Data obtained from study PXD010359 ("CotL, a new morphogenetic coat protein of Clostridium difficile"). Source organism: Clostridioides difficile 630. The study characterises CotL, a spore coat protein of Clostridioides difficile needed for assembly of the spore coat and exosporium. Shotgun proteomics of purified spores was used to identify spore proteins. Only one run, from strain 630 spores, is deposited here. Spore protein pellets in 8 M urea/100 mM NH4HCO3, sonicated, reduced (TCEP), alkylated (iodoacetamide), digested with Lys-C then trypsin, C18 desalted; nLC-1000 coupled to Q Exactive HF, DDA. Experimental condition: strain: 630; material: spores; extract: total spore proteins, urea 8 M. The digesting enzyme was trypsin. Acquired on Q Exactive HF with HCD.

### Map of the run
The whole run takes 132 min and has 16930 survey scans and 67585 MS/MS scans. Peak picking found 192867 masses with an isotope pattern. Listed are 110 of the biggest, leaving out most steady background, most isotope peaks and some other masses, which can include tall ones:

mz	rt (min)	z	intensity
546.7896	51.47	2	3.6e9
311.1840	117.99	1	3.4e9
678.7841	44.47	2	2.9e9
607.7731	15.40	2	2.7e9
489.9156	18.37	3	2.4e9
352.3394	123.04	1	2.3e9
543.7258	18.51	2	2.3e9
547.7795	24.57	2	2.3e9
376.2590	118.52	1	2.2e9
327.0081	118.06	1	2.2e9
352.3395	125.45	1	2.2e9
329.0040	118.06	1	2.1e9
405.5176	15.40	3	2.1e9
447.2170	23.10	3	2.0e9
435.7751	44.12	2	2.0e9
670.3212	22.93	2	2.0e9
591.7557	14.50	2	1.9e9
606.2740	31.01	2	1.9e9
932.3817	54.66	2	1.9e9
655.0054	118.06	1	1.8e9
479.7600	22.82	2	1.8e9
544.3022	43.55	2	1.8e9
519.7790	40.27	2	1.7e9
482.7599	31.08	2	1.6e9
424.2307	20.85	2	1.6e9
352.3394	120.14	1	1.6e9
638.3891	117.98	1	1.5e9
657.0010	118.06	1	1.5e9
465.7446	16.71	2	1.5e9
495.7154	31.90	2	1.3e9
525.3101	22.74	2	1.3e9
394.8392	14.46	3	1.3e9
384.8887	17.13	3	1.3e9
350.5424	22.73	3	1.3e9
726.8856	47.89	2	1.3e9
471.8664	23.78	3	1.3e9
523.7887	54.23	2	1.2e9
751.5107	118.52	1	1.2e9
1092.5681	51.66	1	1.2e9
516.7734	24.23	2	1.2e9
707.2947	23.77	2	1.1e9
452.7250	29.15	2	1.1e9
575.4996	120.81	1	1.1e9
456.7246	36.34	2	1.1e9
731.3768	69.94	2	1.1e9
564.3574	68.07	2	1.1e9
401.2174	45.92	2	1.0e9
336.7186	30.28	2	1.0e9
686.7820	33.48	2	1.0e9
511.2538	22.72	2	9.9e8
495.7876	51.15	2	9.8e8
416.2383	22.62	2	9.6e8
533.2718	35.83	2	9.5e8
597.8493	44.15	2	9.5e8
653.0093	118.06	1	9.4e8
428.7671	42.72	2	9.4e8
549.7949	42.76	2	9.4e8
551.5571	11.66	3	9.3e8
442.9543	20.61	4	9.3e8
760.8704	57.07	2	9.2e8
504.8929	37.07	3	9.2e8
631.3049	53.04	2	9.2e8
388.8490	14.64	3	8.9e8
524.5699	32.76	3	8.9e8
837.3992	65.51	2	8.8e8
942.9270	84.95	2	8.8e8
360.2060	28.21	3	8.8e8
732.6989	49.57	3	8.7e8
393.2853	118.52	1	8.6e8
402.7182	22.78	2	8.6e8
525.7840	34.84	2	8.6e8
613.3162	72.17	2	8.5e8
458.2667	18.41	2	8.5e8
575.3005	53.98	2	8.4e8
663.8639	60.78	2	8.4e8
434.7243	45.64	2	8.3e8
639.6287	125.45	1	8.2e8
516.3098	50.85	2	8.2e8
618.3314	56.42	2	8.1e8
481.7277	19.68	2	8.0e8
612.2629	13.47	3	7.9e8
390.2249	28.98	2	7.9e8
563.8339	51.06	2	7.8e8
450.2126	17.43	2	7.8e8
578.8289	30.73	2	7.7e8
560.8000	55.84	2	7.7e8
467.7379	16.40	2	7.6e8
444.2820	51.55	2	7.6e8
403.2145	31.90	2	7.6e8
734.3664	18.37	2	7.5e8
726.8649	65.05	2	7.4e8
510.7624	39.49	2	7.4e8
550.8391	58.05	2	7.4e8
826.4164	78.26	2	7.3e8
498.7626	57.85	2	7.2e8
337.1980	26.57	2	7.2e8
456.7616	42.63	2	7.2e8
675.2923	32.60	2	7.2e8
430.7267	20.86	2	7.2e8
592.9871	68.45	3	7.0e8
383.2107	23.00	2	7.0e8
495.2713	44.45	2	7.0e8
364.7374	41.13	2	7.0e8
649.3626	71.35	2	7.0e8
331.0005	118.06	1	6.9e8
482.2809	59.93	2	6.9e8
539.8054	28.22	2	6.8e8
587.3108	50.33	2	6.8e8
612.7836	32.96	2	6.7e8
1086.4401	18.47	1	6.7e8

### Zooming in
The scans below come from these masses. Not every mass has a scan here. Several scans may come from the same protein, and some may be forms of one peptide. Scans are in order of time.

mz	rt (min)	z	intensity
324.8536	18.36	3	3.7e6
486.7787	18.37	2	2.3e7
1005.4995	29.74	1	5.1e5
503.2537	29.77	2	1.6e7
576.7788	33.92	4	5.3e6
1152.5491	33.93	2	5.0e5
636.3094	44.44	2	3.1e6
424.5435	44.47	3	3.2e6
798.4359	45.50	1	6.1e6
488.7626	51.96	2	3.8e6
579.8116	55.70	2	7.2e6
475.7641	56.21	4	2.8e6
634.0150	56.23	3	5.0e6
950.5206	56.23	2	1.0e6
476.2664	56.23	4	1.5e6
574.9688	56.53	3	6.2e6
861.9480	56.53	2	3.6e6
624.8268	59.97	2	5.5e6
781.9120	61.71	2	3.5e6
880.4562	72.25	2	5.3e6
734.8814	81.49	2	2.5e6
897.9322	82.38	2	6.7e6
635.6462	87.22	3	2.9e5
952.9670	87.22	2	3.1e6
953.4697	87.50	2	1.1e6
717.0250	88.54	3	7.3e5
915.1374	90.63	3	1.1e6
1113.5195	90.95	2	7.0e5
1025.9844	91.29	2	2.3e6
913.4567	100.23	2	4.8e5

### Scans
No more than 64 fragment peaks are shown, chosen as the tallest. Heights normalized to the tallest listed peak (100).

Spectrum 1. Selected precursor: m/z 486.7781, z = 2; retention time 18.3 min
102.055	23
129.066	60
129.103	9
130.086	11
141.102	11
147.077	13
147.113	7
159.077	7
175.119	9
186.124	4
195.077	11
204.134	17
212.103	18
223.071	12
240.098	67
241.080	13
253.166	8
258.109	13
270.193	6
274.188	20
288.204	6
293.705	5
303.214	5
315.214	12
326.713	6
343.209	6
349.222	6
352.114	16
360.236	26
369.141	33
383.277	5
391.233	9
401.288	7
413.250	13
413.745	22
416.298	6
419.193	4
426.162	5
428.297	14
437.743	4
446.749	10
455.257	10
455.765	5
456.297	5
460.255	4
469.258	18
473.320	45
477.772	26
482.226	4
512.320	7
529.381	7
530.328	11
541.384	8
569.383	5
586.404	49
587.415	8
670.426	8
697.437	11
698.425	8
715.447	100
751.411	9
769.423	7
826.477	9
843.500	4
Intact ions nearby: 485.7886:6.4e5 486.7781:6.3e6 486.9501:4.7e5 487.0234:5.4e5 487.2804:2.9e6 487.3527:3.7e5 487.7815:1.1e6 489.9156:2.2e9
Ions assigned:
a1	102.055
y1	175.119
b2-18	240.098
b2-17	241.080
b2	258.109
y2	303.214
y6-18^2	349.222
y7-18^2	413.250
y7-17^2	413.745
y3	416.298
b4-18	426.162
p-18^2	477.772
y4	529.381
y6-18	697.437
y6-17	698.425
y6	715.447
y7-17	826.477
y7	843.500
Top hit: EQADILKR
Reliability: very likely, 95%
From: DUF2971 domain-containing protein (SAMEA1402399_03703, A0AB74QGQ3)

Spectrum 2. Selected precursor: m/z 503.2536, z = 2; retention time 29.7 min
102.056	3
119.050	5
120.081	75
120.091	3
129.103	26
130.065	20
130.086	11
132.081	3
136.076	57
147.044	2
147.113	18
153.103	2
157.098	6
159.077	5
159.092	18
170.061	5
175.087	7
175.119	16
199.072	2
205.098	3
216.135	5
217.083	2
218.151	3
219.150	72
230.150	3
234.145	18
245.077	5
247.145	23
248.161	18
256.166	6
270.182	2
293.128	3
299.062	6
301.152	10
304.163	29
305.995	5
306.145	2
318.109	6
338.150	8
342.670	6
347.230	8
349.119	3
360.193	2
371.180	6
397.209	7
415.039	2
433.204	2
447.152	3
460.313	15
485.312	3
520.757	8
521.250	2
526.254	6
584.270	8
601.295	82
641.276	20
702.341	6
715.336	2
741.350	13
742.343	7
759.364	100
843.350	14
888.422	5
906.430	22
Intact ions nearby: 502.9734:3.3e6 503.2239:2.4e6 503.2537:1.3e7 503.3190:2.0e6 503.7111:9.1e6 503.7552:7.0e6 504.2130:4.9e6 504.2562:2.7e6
Ions assigned:
immonium E	102.056
immonium F	120.081
internal-GT	159.077
y1	175.119
internal-FG	205.098
a2	219.150
b2	247.145
y5^2	301.152
b3	304.163
internal-FGT	306.145
y6-18^2	342.670
y7-18^2	371.180
y3	433.204
y5-17	584.270
y5	601.295
b7	702.341
y7-18	741.350
y7-17	742.343
y7	759.364
y8-18	888.422
y8	906.430
Top hit: VFGTPAEER
Reliability: near certain, 99%
From: Peptidase M20 domain-containing protein 2 (CD630_07790, Q189X4)

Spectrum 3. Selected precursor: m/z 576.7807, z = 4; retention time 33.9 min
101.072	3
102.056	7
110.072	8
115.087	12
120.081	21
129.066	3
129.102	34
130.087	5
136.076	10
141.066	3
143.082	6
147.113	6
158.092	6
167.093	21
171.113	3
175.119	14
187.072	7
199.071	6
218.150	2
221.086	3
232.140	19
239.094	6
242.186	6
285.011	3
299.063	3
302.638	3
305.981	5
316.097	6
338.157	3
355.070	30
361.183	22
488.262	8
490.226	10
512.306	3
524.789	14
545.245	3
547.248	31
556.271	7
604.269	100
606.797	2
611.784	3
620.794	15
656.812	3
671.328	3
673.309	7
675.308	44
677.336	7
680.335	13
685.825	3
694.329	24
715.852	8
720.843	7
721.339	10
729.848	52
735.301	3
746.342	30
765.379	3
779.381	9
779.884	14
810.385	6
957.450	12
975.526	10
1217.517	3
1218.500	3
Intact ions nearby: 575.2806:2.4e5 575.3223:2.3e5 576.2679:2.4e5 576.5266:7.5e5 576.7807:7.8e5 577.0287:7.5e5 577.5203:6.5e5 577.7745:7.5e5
Ions assigned:
internal-AG-28	101.072
immonium E	102.056
immonium H	110.072
internal-AA-28	115.087
immonium F	120.081
internal-AG	129.066
internal-AA	143.082
y1-17	158.092
internal-AV	171.113
y1	175.119
internal-GE	187.072
y2	232.140
b2	242.186
y6^2	302.638
y7^2	338.157
y3	361.183
y4	490.226
y5	547.248
b10^2	556.271
y6	604.269
b11-18^2	611.784
b11^2	620.794
y7	675.308
b12^2	694.329
b13-18^2	720.843
b13-17^2	721.339
b13^2	729.848
y8	746.342
b14^2	779.381
b14^2 iso1	779.884
Top hit: LKENTATHTDEFAVAAGGEEGR as its M+1 isotope
Reliability: near certain, 99%
From: Peptidase M20 domain-containing protein 2 (CD630_07790, Q189X4)

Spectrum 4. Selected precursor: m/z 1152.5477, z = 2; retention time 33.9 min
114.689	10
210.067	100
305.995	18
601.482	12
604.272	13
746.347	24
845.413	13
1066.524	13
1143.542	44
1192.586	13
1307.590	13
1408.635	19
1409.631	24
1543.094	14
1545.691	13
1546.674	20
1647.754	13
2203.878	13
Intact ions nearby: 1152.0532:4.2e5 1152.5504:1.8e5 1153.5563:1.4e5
Ions assigned:
y6	604.272
y8	746.347
y9	845.413
p-17^2	1143.542
y13	1307.590
y14	1408.635
y14 iso1	1409.631
y15	1545.691
Top hit: LKENTATHTDEFAVAAGGEEGR as its M+1 isotope
Reliability: very likely, 85%
Close rivals: something else (long shot, 15%)
From: Peptidase M20 domain-containing protein 2 (CD630_07790, Q189X4)

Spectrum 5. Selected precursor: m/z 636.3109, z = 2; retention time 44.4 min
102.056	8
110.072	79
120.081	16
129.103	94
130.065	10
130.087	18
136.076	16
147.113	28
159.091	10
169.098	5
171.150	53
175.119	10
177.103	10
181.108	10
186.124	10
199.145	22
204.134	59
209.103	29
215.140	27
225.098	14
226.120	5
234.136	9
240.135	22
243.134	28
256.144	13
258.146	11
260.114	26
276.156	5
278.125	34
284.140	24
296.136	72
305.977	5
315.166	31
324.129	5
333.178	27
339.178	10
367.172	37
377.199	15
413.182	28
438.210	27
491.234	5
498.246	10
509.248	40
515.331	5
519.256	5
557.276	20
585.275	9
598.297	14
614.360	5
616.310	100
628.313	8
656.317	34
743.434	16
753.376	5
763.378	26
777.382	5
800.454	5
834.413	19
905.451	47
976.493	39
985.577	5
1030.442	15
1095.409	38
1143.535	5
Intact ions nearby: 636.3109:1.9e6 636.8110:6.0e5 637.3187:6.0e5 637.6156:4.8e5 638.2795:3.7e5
Ions assigned:
immonium E	102.056
immonium H	110.072
immonium F	120.081
y1-18	129.103
y1-17	130.087
y1	147.113
immonium W	159.091
internal-HA-28	181.108
y2-18	186.124
y2	204.134
internal-HA	209.103
internal-SH	225.098
internal-PW-28	256.144
b3-18	278.125
internal-PW	284.140
b3	296.136
y3-18	315.166
y3	333.178
a4	339.178
b4	367.172
internal-PWE	413.182
b5	438.210
b6-18	491.234
b6	509.248
y4	519.256
y10^2	557.276
y5-18	598.297
y5	616.310
b7	656.317
b8	753.376
y6	763.378
y7	834.413
y8	905.451
y9	976.493
Top hit: ASHAAAFPWEGK
Reliability: near certain, 99%
From: Peptidase M20 domain-containing protein 2 (CD630_07790, Q189X4)

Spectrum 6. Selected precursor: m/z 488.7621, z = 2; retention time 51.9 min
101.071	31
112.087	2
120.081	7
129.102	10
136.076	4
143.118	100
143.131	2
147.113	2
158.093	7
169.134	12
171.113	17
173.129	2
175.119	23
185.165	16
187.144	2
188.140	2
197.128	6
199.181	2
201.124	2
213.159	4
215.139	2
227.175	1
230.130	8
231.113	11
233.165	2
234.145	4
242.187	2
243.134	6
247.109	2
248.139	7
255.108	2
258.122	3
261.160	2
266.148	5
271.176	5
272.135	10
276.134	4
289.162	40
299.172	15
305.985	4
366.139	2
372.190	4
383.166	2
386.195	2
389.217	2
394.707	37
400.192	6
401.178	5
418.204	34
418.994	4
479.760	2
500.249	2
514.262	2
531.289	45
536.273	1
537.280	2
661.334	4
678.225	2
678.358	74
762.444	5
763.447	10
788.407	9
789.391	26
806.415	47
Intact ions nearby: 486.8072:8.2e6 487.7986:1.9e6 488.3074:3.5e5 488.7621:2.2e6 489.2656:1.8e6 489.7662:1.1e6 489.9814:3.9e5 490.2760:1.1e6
Ions assigned:
immonium Q	101.071
immonium R-17	112.087
immonium F	120.081
a2	143.118
y1-17	158.093
b2	171.113
y1	175.119
internal-LE-28	215.139
internal-FL-28	233.165
internal-LE	243.134
internal-QF-28	248.139
internal-FL	261.160
y4^2	266.148
a3	271.176
y2-17	272.135
internal-QF	276.134
y2	289.162
b3	299.172
internal-IQF	389.217
y6-18^2	394.707
y3-18	400.192
y3-17	401.178
y3	418.204
p-18^2	479.760
y4-17	514.262
y4	531.289
y5-17	661.334
y5	678.358
y6-18	788.407
y6-17	789.391
y6	806.415
Top hit: GIQFLENR
Reliability: near certain, 99%
From: Metallo-beta-lactamase superfamily protein (CD630_08290, Q18A27)

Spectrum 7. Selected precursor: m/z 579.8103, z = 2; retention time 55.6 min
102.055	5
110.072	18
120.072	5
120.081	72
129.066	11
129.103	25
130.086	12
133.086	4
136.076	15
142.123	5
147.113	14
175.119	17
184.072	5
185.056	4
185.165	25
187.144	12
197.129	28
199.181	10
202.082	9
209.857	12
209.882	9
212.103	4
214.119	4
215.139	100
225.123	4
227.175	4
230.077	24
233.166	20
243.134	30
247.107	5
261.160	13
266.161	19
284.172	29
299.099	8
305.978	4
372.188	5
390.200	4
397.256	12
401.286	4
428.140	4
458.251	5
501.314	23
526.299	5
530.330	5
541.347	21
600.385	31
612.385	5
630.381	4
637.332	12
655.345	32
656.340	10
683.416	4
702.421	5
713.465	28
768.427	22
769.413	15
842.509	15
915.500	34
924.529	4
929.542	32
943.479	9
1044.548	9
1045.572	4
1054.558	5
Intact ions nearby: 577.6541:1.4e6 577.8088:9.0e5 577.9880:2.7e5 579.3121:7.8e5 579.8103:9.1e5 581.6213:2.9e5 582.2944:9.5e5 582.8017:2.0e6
Ions assigned:
immonium E	102.055
y1	175.119
a2	202.082
b2	230.077
b3-18	299.099
b4-18	428.140
y4	501.314
y5	600.385
y6	713.465
y7	842.509
y8	929.542
Top hit: NDSELVNIVR
Reliability: near certain, 99%
From: Peptidase M20 domain-containing protein 2 (CD630_07790, Q189X4)
Likely co-fragmented peptide: EIFLEEIHK (2+, m/z 579.31): y1 147.113, b2 243.134, y2 284.172, b3 390.200, y3 397.256, y4 526.299, y5 655.345, y6 768.427

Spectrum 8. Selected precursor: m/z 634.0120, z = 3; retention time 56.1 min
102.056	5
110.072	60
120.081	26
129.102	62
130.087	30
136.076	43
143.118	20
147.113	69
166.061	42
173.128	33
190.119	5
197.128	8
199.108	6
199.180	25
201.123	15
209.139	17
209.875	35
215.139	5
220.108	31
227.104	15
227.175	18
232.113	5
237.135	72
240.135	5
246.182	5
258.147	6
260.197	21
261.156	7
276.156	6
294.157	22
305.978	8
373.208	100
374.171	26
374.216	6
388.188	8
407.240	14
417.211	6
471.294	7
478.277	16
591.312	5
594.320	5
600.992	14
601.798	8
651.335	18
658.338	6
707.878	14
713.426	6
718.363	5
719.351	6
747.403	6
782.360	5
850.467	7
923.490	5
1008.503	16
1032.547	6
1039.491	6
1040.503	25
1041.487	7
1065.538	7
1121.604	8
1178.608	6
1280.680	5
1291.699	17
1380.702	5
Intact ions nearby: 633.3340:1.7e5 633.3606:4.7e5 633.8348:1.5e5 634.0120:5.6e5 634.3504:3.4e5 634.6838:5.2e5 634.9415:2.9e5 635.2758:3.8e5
Ions assigned:
immonium E	102.056
immonium H	110.072
y1-18	129.102
y1-17	130.087
y1	147.113
internal-SI-28	173.128
internal-IT-18	197.128
internal-PE-28	199.108
internal-II-28	199.180
internal-SI	201.123
a2	209.139
internal-IT	215.139
internal-PE	227.104
internal-II	227.175
b2	237.135
y2-18	258.147
y2	276.156
b3	294.157
y3	373.208
b4	407.240
internal-IHNI	478.277
y17^3	600.992
b13^2	651.335
b14^2	707.878
y6	713.426
y14^2	747.403
b11-18	1032.547
y13	1380.702
Top hit: VHGIITDGGSIHNIIPEK
Reliability: near certain, 99%
From: Peptidase M20 domain-containing protein 2 (CD630_07790, Q189X4)

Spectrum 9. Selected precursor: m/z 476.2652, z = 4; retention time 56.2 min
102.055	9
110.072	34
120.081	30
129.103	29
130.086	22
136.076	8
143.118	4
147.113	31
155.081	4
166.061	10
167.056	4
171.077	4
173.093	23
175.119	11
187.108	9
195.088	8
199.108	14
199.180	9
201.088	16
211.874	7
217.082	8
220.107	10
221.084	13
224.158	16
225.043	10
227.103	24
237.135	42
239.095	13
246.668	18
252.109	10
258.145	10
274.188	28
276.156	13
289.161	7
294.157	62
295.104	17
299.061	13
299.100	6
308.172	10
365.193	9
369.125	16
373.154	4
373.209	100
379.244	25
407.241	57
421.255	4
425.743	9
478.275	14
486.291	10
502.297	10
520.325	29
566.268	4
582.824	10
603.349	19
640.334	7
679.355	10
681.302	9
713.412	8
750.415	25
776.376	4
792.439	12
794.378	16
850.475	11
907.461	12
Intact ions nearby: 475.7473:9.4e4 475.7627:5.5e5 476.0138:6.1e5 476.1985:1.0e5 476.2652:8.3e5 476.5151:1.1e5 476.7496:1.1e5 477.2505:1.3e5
Ions assigned:
immonium E	102.055
immonium H	110.072
y1-18	129.103
y1-17	130.086
y1	147.113
y3^2	187.108
internal-HG	195.088
internal-PE-28	199.108
internal-TD	217.082
internal-PE	227.103
b2	237.135
internal-HN	252.109
y2-18	258.145
y2	276.156
b3	294.157
internal-HGI	308.172
internal-IHN	365.193
y3	373.209
a4	379.244
b4	407.241
internal-HGII	421.255
y7^2	425.743
internal-IHNI	478.275
y4	486.291
b5	520.325
y11^2	582.824
y12^2	640.334
y7	850.475
Top hit: VHGIITDGGSIHNIIPEK as its M+2 isotope
Reliability: near certain, 99%
From: Peptidase M20 domain-containing protein 2 (CD630_07790, Q189X4)

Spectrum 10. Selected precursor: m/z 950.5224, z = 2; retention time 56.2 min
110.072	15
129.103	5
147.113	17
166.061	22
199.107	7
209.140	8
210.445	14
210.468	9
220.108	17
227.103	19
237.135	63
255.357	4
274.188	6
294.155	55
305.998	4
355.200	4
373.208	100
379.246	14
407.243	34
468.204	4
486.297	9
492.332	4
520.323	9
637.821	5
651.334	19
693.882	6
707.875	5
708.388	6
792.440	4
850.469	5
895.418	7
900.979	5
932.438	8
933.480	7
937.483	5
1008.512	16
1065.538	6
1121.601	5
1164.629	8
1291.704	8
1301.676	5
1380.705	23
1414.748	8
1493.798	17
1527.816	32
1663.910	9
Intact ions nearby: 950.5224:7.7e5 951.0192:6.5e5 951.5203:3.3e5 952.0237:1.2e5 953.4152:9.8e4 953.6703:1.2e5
Same neutral mass as scan 8, in a different charge state and at about the same time. Shared peaks include that scan's b2, b3, b4, b13^2, b14^2, y1, y3 and y13.
Ions assigned:
immonium H	110.072
y1-18	129.103
y1	147.113
internal-PE-28	199.107
a2	209.140
internal-PE	227.103
b2	237.135
b3	294.155
y3-18	355.200
y3	373.208
a4	379.246
b4	407.243
y4	486.297
a5	492.332
b5	520.323
b13^2	651.334
b14^2	707.875
y7	850.469
y17^2	900.979
b10	937.483
y11	1164.629
b13	1301.676
y13	1380.705
b14	1414.748
y14	1493.798
b15	1527.816
y16	1663.910
Top hit: VHGIITDGGSIHNIIPEK
Reliability: near certain, 99%
From: Peptidase M20 domain-containing protein 2 (CD630_07790, Q189X4)

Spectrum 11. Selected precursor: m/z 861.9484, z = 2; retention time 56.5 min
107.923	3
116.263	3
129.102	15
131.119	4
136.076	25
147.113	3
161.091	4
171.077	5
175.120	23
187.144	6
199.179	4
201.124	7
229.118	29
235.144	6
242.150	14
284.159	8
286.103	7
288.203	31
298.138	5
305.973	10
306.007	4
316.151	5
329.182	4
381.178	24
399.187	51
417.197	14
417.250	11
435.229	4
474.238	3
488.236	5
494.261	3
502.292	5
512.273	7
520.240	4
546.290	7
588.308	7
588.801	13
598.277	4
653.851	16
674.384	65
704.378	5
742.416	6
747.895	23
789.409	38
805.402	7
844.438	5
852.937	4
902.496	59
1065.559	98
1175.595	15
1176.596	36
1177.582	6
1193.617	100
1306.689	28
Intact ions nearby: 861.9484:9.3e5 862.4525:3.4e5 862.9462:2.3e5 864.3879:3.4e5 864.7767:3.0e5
Ions assigned:
immonium Y	136.076
y1	175.120
a2	201.124
b2	229.118
internal-IQ	242.150
y2	288.203
b3-18	298.138
b3	316.151
b4-18	399.187
b4	417.197
y3	417.250
b5-18	512.273
internal-QYLD	520.240
y4	546.290
y9-18^2	588.308
y9-17^2	588.801
y10^2	653.851
y5	674.384
y11^2	704.378
y12^2	747.895
y6	789.409
y13^2	805.402
p-18^2	852.937
y7	902.496
y8	1065.559
y9-17	1176.596
y9	1193.617
Top hit: LDSTIQYLDKEEIR
Reliability: near certain, 99%
From: Metallo-beta-lactamase superfamily protein (CD630_08290, Q18A27)

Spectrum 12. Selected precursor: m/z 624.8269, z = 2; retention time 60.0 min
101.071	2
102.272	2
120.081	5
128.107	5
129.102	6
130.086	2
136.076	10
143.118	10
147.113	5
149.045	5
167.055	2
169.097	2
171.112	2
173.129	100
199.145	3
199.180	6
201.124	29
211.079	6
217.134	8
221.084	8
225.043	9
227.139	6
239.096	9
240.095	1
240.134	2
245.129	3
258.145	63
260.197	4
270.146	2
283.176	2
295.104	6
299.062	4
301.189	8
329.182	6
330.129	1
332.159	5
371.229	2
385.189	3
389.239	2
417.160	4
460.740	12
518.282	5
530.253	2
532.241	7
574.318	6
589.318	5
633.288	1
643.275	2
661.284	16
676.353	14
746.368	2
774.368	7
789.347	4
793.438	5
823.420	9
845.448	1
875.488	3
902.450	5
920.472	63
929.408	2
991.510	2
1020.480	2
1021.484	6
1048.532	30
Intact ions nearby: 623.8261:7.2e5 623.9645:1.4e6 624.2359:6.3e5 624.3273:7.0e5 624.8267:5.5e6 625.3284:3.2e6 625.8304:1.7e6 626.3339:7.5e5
Ions assigned:
immonium F	120.081
y1-18	129.102
y1-17	130.086
internal-IG-28	143.118
y1	147.113
internal-AP	169.097
internal-IG	171.112
a2	173.129
b2	201.124
internal-PF-28	217.134
b3-18	240.134
internal-PF	245.129
b3	258.145
y2	260.197
a4	301.189
b4	329.182
internal-AEE	330.129
internal-PFS	332.159
y3-18	371.229
y3	389.239
internal-SAEE	417.160
y8^2	460.740
y4	518.282
internal-PFSAE	532.241
y5	589.318
internal-PFSAEE	661.284
y6	676.353
y7	823.420
y8	920.472
y9	991.510
y10	1048.532
Top hit: SIGAPFSAEEIK
Reliability: near certain, 99%
From: Metallo-beta-lactamase superfamily protein (CD630_08290, Q18A27)

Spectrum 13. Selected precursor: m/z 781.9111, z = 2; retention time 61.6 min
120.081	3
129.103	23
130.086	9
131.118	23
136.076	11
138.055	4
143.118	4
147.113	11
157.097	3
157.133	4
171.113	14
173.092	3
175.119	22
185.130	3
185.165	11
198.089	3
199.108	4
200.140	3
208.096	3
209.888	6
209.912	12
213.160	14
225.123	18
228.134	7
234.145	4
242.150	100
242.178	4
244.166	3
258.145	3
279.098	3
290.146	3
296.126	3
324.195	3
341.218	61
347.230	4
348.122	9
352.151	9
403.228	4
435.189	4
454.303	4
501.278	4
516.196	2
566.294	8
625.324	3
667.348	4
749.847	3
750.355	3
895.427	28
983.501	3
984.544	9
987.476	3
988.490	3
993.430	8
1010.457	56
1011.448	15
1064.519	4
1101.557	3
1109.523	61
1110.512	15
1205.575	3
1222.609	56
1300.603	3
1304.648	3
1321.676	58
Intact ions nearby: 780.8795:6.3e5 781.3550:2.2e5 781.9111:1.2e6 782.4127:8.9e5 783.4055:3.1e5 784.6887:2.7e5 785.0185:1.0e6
Ions assigned:
immonium Y	136.076
y1	175.119
internal-VL-28	185.165
internal-QV-28	200.140
internal-VL	213.160
b2-17	225.123
internal-QV	228.134
b2	242.150
y2	290.146
b3-17	324.195
b3	341.218
y3	403.228
b4	454.303
y4	566.294
y5	667.348
y7	895.427
y8-17	993.430
y8	1010.457
y9	1109.523
y10-17	1205.575
y10	1222.609
y11-17	1304.648
y11	1321.676
Top hit: IQVLVDNNTYIDR
Reliability: near certain, 99%
From: Metallo-beta-lactamase superfamily protein (CD630_08290, Q18A27)

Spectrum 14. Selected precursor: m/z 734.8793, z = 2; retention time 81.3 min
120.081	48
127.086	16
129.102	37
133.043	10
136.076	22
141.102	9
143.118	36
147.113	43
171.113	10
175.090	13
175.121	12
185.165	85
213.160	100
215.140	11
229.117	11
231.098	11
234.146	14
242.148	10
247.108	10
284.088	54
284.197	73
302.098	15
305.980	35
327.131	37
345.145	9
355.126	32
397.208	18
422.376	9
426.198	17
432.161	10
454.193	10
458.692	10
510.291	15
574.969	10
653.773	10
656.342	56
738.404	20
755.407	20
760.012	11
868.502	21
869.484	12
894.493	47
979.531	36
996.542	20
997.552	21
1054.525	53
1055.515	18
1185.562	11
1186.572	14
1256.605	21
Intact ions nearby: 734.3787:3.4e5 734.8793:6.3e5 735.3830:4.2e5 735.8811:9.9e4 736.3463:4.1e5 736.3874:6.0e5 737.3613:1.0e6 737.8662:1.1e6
Ions assigned:
y1-18	129.102
immonium C(cam)	133.043
immonium Y	136.076
y1	147.113
a2	185.165
b2	213.160
internal-DI	229.117
y2	234.146
b3	284.197
y3	397.208
y4	510.291
y6	738.404
y8	894.493
y9	1054.525
y10	1185.562
y10 iso1	1186.572
y11	1256.605
Top hit: VLAMC(+57.02)GVDILYSK
Reliability: near certain, 99%
From: Peptidase M20 domain-containing protein 2 (CD630_07790, Q189X4)

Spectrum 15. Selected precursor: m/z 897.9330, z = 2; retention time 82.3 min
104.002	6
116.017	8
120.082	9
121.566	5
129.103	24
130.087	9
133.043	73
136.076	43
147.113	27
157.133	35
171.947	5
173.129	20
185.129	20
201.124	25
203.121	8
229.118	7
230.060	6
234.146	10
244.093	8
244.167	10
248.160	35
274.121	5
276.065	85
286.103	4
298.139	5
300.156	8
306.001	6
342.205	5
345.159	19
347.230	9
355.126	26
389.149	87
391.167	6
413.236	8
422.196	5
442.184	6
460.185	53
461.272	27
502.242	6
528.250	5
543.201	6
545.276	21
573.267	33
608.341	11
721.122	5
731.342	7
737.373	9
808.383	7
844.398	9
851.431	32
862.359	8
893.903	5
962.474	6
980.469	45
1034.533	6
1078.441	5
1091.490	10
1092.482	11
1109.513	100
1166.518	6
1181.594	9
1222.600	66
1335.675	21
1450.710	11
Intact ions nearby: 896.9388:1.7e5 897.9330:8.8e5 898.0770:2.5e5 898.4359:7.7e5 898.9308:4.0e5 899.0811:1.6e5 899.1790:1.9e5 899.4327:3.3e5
Ions assigned:
immonium F	120.082
y1-18	129.103
y1-17	130.087
immonium C(cam)	133.043
y1	147.113
a2	157.133
internal-VT-28	173.129
b2	185.129
internal-VT	201.124
internal-DL	229.118
internal-EN	244.093
y2	248.160
internal-LC(+57.02)	274.121
internal-C(+57.02)D	276.065
internal-DLL	342.205
b3	345.159
y3	347.230
internal-LC(+57.02)D	389.149
b4	460.185
y4	461.272
a5	545.276
b5	573.267
y5	608.341
y6	737.373
y7	851.431
y8	980.469
y9-18	1091.490
y9-17	1092.482
y9	1109.513
y10	1222.600
y11	1335.675
y12	1450.710
Top hit: ALC(+57.02)DLLEENEFNVTK
Reliability: near certain, 99%
From: Peptidase M20 domain-containing protein 2 (CD630_07790, Q189X4)

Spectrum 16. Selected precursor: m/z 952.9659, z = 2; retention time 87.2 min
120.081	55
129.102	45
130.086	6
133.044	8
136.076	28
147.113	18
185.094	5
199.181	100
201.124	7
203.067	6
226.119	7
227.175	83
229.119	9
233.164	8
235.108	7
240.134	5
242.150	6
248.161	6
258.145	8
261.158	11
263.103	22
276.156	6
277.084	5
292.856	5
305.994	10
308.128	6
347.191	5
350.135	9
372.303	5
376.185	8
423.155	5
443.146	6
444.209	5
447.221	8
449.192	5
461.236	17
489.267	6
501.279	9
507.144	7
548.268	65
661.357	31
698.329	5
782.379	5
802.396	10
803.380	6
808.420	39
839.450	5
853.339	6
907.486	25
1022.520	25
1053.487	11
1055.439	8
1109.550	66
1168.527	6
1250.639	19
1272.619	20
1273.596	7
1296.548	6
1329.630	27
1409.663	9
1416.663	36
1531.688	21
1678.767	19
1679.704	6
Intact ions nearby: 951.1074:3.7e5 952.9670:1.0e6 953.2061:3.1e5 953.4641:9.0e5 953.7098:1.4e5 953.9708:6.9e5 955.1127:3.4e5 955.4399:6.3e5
Ions assigned:
immonium F	120.081
y1-18	129.102
y1-17	130.086
immonium Y	136.076
y1	147.113
a2	199.181
internal-IS	201.124
internal-DS	203.067
b2	227.175
internal-LF-28	233.164
internal-FD-28	235.108
y2-18	258.145
internal-LF	261.158
internal-FD	263.103
y2	276.156
y3	347.191
internal-FDS	350.135
internal-LFD	376.185
internal-DSGY	423.155
y4-17	444.209
y4	461.236
b4	489.267
y5	548.268
y6	661.357
y7	808.420
y8	907.486
y9	1022.520
y10	1109.550
y11	1272.619
y12	1329.630
y13	1416.663
y14	1531.688
y15	1678.767
Top hit: ILFDSGYSDVFISNAEK
Reliability: near certain, 99%
From: Metallo-beta-lactamase superfamily protein (CD630_08290, Q18A27)

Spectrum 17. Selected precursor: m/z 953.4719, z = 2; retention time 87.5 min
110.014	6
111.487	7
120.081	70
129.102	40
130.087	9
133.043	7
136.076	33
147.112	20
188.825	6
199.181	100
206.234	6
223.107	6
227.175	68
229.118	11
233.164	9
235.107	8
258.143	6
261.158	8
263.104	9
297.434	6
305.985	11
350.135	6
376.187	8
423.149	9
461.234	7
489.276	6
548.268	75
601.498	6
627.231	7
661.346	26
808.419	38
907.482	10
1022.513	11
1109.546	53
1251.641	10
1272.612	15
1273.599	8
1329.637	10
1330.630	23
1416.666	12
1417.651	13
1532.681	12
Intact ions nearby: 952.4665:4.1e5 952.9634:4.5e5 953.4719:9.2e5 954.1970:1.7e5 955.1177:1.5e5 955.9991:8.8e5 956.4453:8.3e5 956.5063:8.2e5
Ions assigned:
immonium F	120.081
y1-18	129.102
y1-17	130.087
immonium Y	136.076
y1	147.112
a2	199.181
b2	227.175
internal-LF-28	233.164
internal-FD-28	235.107
y2-18	258.143
internal-LF	261.158
internal-FD	263.104
internal-FDS	350.135
internal-LFD	376.187
internal-DSGY	423.149
y4	461.234
b4	489.276
y5	548.268
y6	661.346
y7	808.419
y8	907.482
y9	1022.513
y10	1109.546
y11	1272.612
y12	1329.637
y12 iso1	1330.630
y13	1416.666
Top hit: ILFDSGYSDVFISNAEK as its M+1 isotope
Reliability: near certain, 99%
From: Metallo-beta-lactamase superfamily protein (CD630_08290, Q18A27)

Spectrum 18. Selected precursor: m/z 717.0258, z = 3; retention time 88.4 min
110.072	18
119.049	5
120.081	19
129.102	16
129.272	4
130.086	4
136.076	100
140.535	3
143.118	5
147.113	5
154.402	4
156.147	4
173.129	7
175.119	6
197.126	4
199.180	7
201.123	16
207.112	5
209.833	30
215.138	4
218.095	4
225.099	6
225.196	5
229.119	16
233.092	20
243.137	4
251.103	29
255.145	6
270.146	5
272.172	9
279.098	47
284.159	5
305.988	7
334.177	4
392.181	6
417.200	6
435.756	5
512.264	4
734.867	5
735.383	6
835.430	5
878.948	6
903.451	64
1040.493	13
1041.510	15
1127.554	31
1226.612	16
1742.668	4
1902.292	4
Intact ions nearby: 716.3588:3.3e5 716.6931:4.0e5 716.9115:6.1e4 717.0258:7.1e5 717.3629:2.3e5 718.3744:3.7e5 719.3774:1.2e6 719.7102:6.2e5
Ions assigned:
immonium H	110.072
immonium F	120.081
immonium Y	136.076
internal-LS-28	173.129
y1	175.119
internal-LS	201.123
internal-SH	225.099
internal-DL	229.119
a2	251.103
y2-17	255.145
y2	272.172
b2	279.098
b3	392.181
internal-DLST	417.200
y12^2	734.867
y7	903.451
y10	1226.612
Top hit: YDLSTVELVSHPNC(+57.02)FIPR as its M+2 isotope
Reliability: near certain, 99%
From: Metallo-beta-lactamase superfamily protein (CD630_08290, Q18A27)

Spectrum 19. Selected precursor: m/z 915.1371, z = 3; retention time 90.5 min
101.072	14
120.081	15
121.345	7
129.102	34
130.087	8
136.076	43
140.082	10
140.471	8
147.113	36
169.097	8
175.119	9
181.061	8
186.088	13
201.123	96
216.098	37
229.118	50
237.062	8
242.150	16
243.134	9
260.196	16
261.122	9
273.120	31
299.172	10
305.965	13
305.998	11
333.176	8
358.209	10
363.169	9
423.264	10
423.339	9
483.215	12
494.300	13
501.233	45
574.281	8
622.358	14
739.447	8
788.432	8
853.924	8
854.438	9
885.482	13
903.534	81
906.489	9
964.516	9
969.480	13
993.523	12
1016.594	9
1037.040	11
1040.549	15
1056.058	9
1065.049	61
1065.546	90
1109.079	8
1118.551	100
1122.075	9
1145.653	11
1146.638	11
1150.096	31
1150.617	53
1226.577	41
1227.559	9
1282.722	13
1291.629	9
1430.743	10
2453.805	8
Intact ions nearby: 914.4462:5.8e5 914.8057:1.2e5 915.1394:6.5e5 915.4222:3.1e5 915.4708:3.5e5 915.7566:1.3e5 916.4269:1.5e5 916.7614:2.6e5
Ions assigned:
immonium Q	101.072
y1-18	129.102
y1-17	130.087
immonium Y	136.076
y1	147.113
internal-PA	169.097
internal-QG	186.088
a2	201.123
internal-SQ	216.098
b2	229.118
internal-IQ	242.150
internal-EI	243.134
y2	260.196
internal-SQG	273.120
internal-QGI	299.172
internal-QAY	363.169
y3	423.264
b5-18	483.215
y4	494.300
b5	501.233
y5	622.358
y8	903.534
y20-18^2	1056.058
y20^2	1065.049
y20^2 iso1	1065.546
y10	1145.653
y22^2	1150.096
y11	1282.722
Top hit: DLSQGIGSTDTGNLTHEIPAIQAYIK as its M+1 isotope
Reliability: likely, 80%
Close rivals: DLSQGIGSTDTGN(+0.98)LTHEIPAIQAYIK (long shot, 20%)
The extra dalton could be deamidation or an isotope peak.
From: Peptidase M20 domain-containing protein 2 (CD630_07790, Q189X4)

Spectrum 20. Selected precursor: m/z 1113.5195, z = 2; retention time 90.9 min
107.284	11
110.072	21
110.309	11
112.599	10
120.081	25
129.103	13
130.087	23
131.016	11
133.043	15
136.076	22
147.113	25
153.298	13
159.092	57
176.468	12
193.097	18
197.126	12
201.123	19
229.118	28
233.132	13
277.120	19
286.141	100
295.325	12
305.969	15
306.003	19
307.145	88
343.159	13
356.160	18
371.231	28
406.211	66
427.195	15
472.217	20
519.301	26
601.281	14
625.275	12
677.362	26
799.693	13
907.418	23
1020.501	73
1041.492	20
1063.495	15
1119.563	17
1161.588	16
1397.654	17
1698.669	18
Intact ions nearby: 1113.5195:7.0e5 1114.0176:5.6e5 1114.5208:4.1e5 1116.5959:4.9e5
Ions assigned:
y1-18	129.103
y1-17	130.087
immonium C(cam)	133.043
immonium Y	136.076
y1	147.113
immonium W	159.092
internal-DL-28	201.123
internal-DL	229.118
b3	286.141
y2	307.145
internal-SAIV	371.231
y3	406.211
internal-GDLW	472.217
y4	519.301
y6	677.362
y8	907.418
y9	1020.501
y10	1119.563
y12	1397.654
Top hit: IGDLWEDDYVLDDSAIVC(+57.02)K
Reliability: near certain, 98%
From: Metallo-beta-lactamase superfamily protein (CD630_08290, Q18A27)

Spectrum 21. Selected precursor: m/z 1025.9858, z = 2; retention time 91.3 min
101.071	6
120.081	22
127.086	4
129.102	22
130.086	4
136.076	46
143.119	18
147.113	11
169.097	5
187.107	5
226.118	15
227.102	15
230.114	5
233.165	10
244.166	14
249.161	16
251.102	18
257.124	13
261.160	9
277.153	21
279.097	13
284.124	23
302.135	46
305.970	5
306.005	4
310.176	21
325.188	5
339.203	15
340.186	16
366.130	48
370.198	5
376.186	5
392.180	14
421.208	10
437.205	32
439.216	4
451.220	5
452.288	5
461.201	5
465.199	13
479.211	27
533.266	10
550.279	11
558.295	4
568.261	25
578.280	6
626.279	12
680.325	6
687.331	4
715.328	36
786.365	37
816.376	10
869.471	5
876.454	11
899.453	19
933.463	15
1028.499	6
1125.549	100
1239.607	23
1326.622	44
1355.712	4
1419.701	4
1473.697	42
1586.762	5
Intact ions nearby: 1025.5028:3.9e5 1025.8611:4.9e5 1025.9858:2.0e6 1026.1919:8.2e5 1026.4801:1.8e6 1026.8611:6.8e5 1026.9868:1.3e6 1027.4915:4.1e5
Ions assigned:
immonium F	120.081
y1-18	129.102
y1-17	130.086
immonium Y	136.076
y1	147.113
b2-18	169.097
b2	187.107
internal-PE	227.102
internal-LF-28	233.165
internal-YL-28	249.161
internal-DY-28	251.102
internal-LF	261.160
internal-YL	277.153
internal-DY	279.097
b3-18	284.124
b3	302.135
y2	310.176
internal-PEL	340.186
internal-SDY	366.130
internal-DYL	392.180
y3-18	421.208
a4	437.205
y3	439.216
b4	465.199
internal-SDYL	479.211
internal-PELAF	558.295
y4	568.261
b5	578.280
internal-PELAFE	687.331
y5	715.328
y6	786.365
y7	899.453
y8	1028.499
y9	1125.549
y10	1239.607
y11	1326.622
y12	1473.697
y13	1586.762
Top hit: VSDYLFSNPELAFEEYK
Reliability: near certain, 99%
From: Peptidase M20 domain-containing protein 2 (CD630_07790, Q189X4)

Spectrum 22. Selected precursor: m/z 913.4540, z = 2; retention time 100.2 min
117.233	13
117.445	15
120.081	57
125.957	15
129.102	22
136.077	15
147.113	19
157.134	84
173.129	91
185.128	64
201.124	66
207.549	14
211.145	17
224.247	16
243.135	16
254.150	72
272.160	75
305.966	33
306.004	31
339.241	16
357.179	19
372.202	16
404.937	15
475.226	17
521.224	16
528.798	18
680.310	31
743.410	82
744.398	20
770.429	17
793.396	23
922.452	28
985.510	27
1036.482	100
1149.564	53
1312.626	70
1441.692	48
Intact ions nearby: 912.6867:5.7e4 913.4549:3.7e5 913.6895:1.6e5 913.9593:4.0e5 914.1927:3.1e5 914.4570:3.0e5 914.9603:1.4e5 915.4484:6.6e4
Ions assigned:
y1-18	129.102
immonium Y	136.077
y1	147.113
a2	157.134
internal-LS-28	173.129
b2	185.128
internal-LS	201.124
internal-IE	243.135
b3-18	254.150
b3	272.160
internal-LNE	357.179
y5	680.310
y6	793.396
y8	1036.482
y9	1149.564
y10	1312.626
Top hit: ALSIEYLNEIC(+57.02)EMLK
Reliability: near certain, 99%
From: Peptidase M20 domain-containing protein 2 (CD630_07790, Q189X4)

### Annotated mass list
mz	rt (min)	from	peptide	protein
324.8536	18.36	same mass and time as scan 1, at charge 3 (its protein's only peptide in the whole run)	EQADILKR	DUF2971 domain-containing protein (A0AB74QGQ3) (rests on one peptide)
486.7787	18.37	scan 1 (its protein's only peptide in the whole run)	EQADILKR	DUF2971 domain-containing protein (A0AB74QGQ3) (rests on one peptide)
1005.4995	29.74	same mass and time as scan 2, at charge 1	VFGTPAEER	Peptidase M20 domain-containing protein 2 (Q189X4)
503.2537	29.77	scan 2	VFGTPAEER	Peptidase M20 domain-containing protein 2 (Q189X4)
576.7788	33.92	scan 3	LKENTATHTDEFAVAAGGEEGR as its M+1 isotope	Peptidase M20 domain-containing protein 2 (Q189X4)
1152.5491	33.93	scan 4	LKENTATHTDEFAVAAGGEEGR as its M+1 isotope	Peptidase M20 domain-containing protein 2 (Q189X4)
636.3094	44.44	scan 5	ASHAAAFPWEGK	Peptidase M20 domain-containing protein 2 (Q189X4)
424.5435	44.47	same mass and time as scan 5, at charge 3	ASHAAAFPWEGK	Peptidase M20 domain-containing protein 2 (Q189X4)
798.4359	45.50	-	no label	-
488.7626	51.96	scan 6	GIQFLENR	Metallo-beta-lactamase superfamily protein (Q18A27)
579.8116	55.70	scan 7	NDSELVNIVR	Peptidase M20 domain-containing protein 2 (Q189X4)
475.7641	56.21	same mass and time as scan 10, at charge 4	VHGIITDGGSIHNIIPEK	Peptidase M20 domain-containing protein 2 (Q189X4)
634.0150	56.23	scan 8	VHGIITDGGSIHNIIPEK	Peptidase M20 domain-containing protein 2 (Q189X4)
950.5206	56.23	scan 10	VHGIITDGGSIHNIIPEK	Peptidase M20 domain-containing protein 2 (Q189X4)
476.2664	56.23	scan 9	VHGIITDGGSIHNIIPEK as its M+2 isotope	Peptidase M20 domain-containing protein 2 (Q189X4)
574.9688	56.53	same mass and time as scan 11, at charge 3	LDSTIQYLDKEEIR	Metallo-beta-lactamase superfamily protein (Q18A27)
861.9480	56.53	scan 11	LDSTIQYLDKEEIR	Metallo-beta-lactamase superfamily protein (Q18A27)
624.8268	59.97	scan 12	SIGAPFSAEEIK	Metallo-beta-lactamase superfamily protein (Q18A27)
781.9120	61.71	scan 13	IQVLVDNNTYIDR	Metallo-beta-lactamase superfamily protein (Q18A27)
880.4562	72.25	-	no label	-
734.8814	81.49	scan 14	VLAMC(+57.02)GVDILYSK	Peptidase M20 domain-containing protein 2 (Q189X4)
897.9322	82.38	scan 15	ALC(+57.02)DLLEENEFNVTK	Peptidase M20 domain-containing protein 2 (Q189X4)
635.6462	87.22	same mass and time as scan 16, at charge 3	ILFDSGYSDVFISNAEK	Metallo-beta-lactamase superfamily protein (Q18A27)
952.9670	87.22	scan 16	ILFDSGYSDVFISNAEK	Metallo-beta-lactamase superfamily protein (Q18A27)
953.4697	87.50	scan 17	ILFDSGYSDVFISNAEK as its M+1 isotope	Metallo-beta-lactamase superfamily protein (Q18A27)
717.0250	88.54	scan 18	YDLSTVELVSHPNC(+57.02)FIPR as its M+2 isotope	Metallo-beta-lactamase superfamily protein (Q18A27)
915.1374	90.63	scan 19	DLSQGIGSTDTGNLTHEIPAIQAYIK as its M+1 isotope (uncertain)	Peptidase M20 domain-containing protein 2 (Q189X4)
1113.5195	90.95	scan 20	IGDLWEDDYVLDDSAIVC(+57.02)K	Metallo-beta-lactamase superfamily protein (Q18A27)
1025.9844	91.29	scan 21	VSDYLFSNPELAFEEYK	Peptidase M20 domain-containing protein 2 (Q189X4)
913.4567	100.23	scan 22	ALSIEYLNEIC(+57.02)EMLK	Peptidase M20 domain-containing protein 2 (Q189X4)

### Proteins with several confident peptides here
- Scans 2, 3, 4, 5, 7, 8, 9, 10, 14, 15, 19, 21 and 22: 10 peptides of Peptidase M20 domain-containing protein 2 (CD630_07790, Q189X4). These scans cover residues 26-42, 46-60, 129-137, 185-196, 222-239, 248-262, 290-299, 313-360 and 369-381 of its 381 residues.
- Scans 6, 11, 12, 13, 16, 17, 18 and 20: 7 peptides of Metallo-beta-lactamase superfamily protein (CD630_08290, Q18A27). These scans cover residues 6-18, 37-53, 76-101, 107-118, 159-177 and 225-238 of its 271 residues.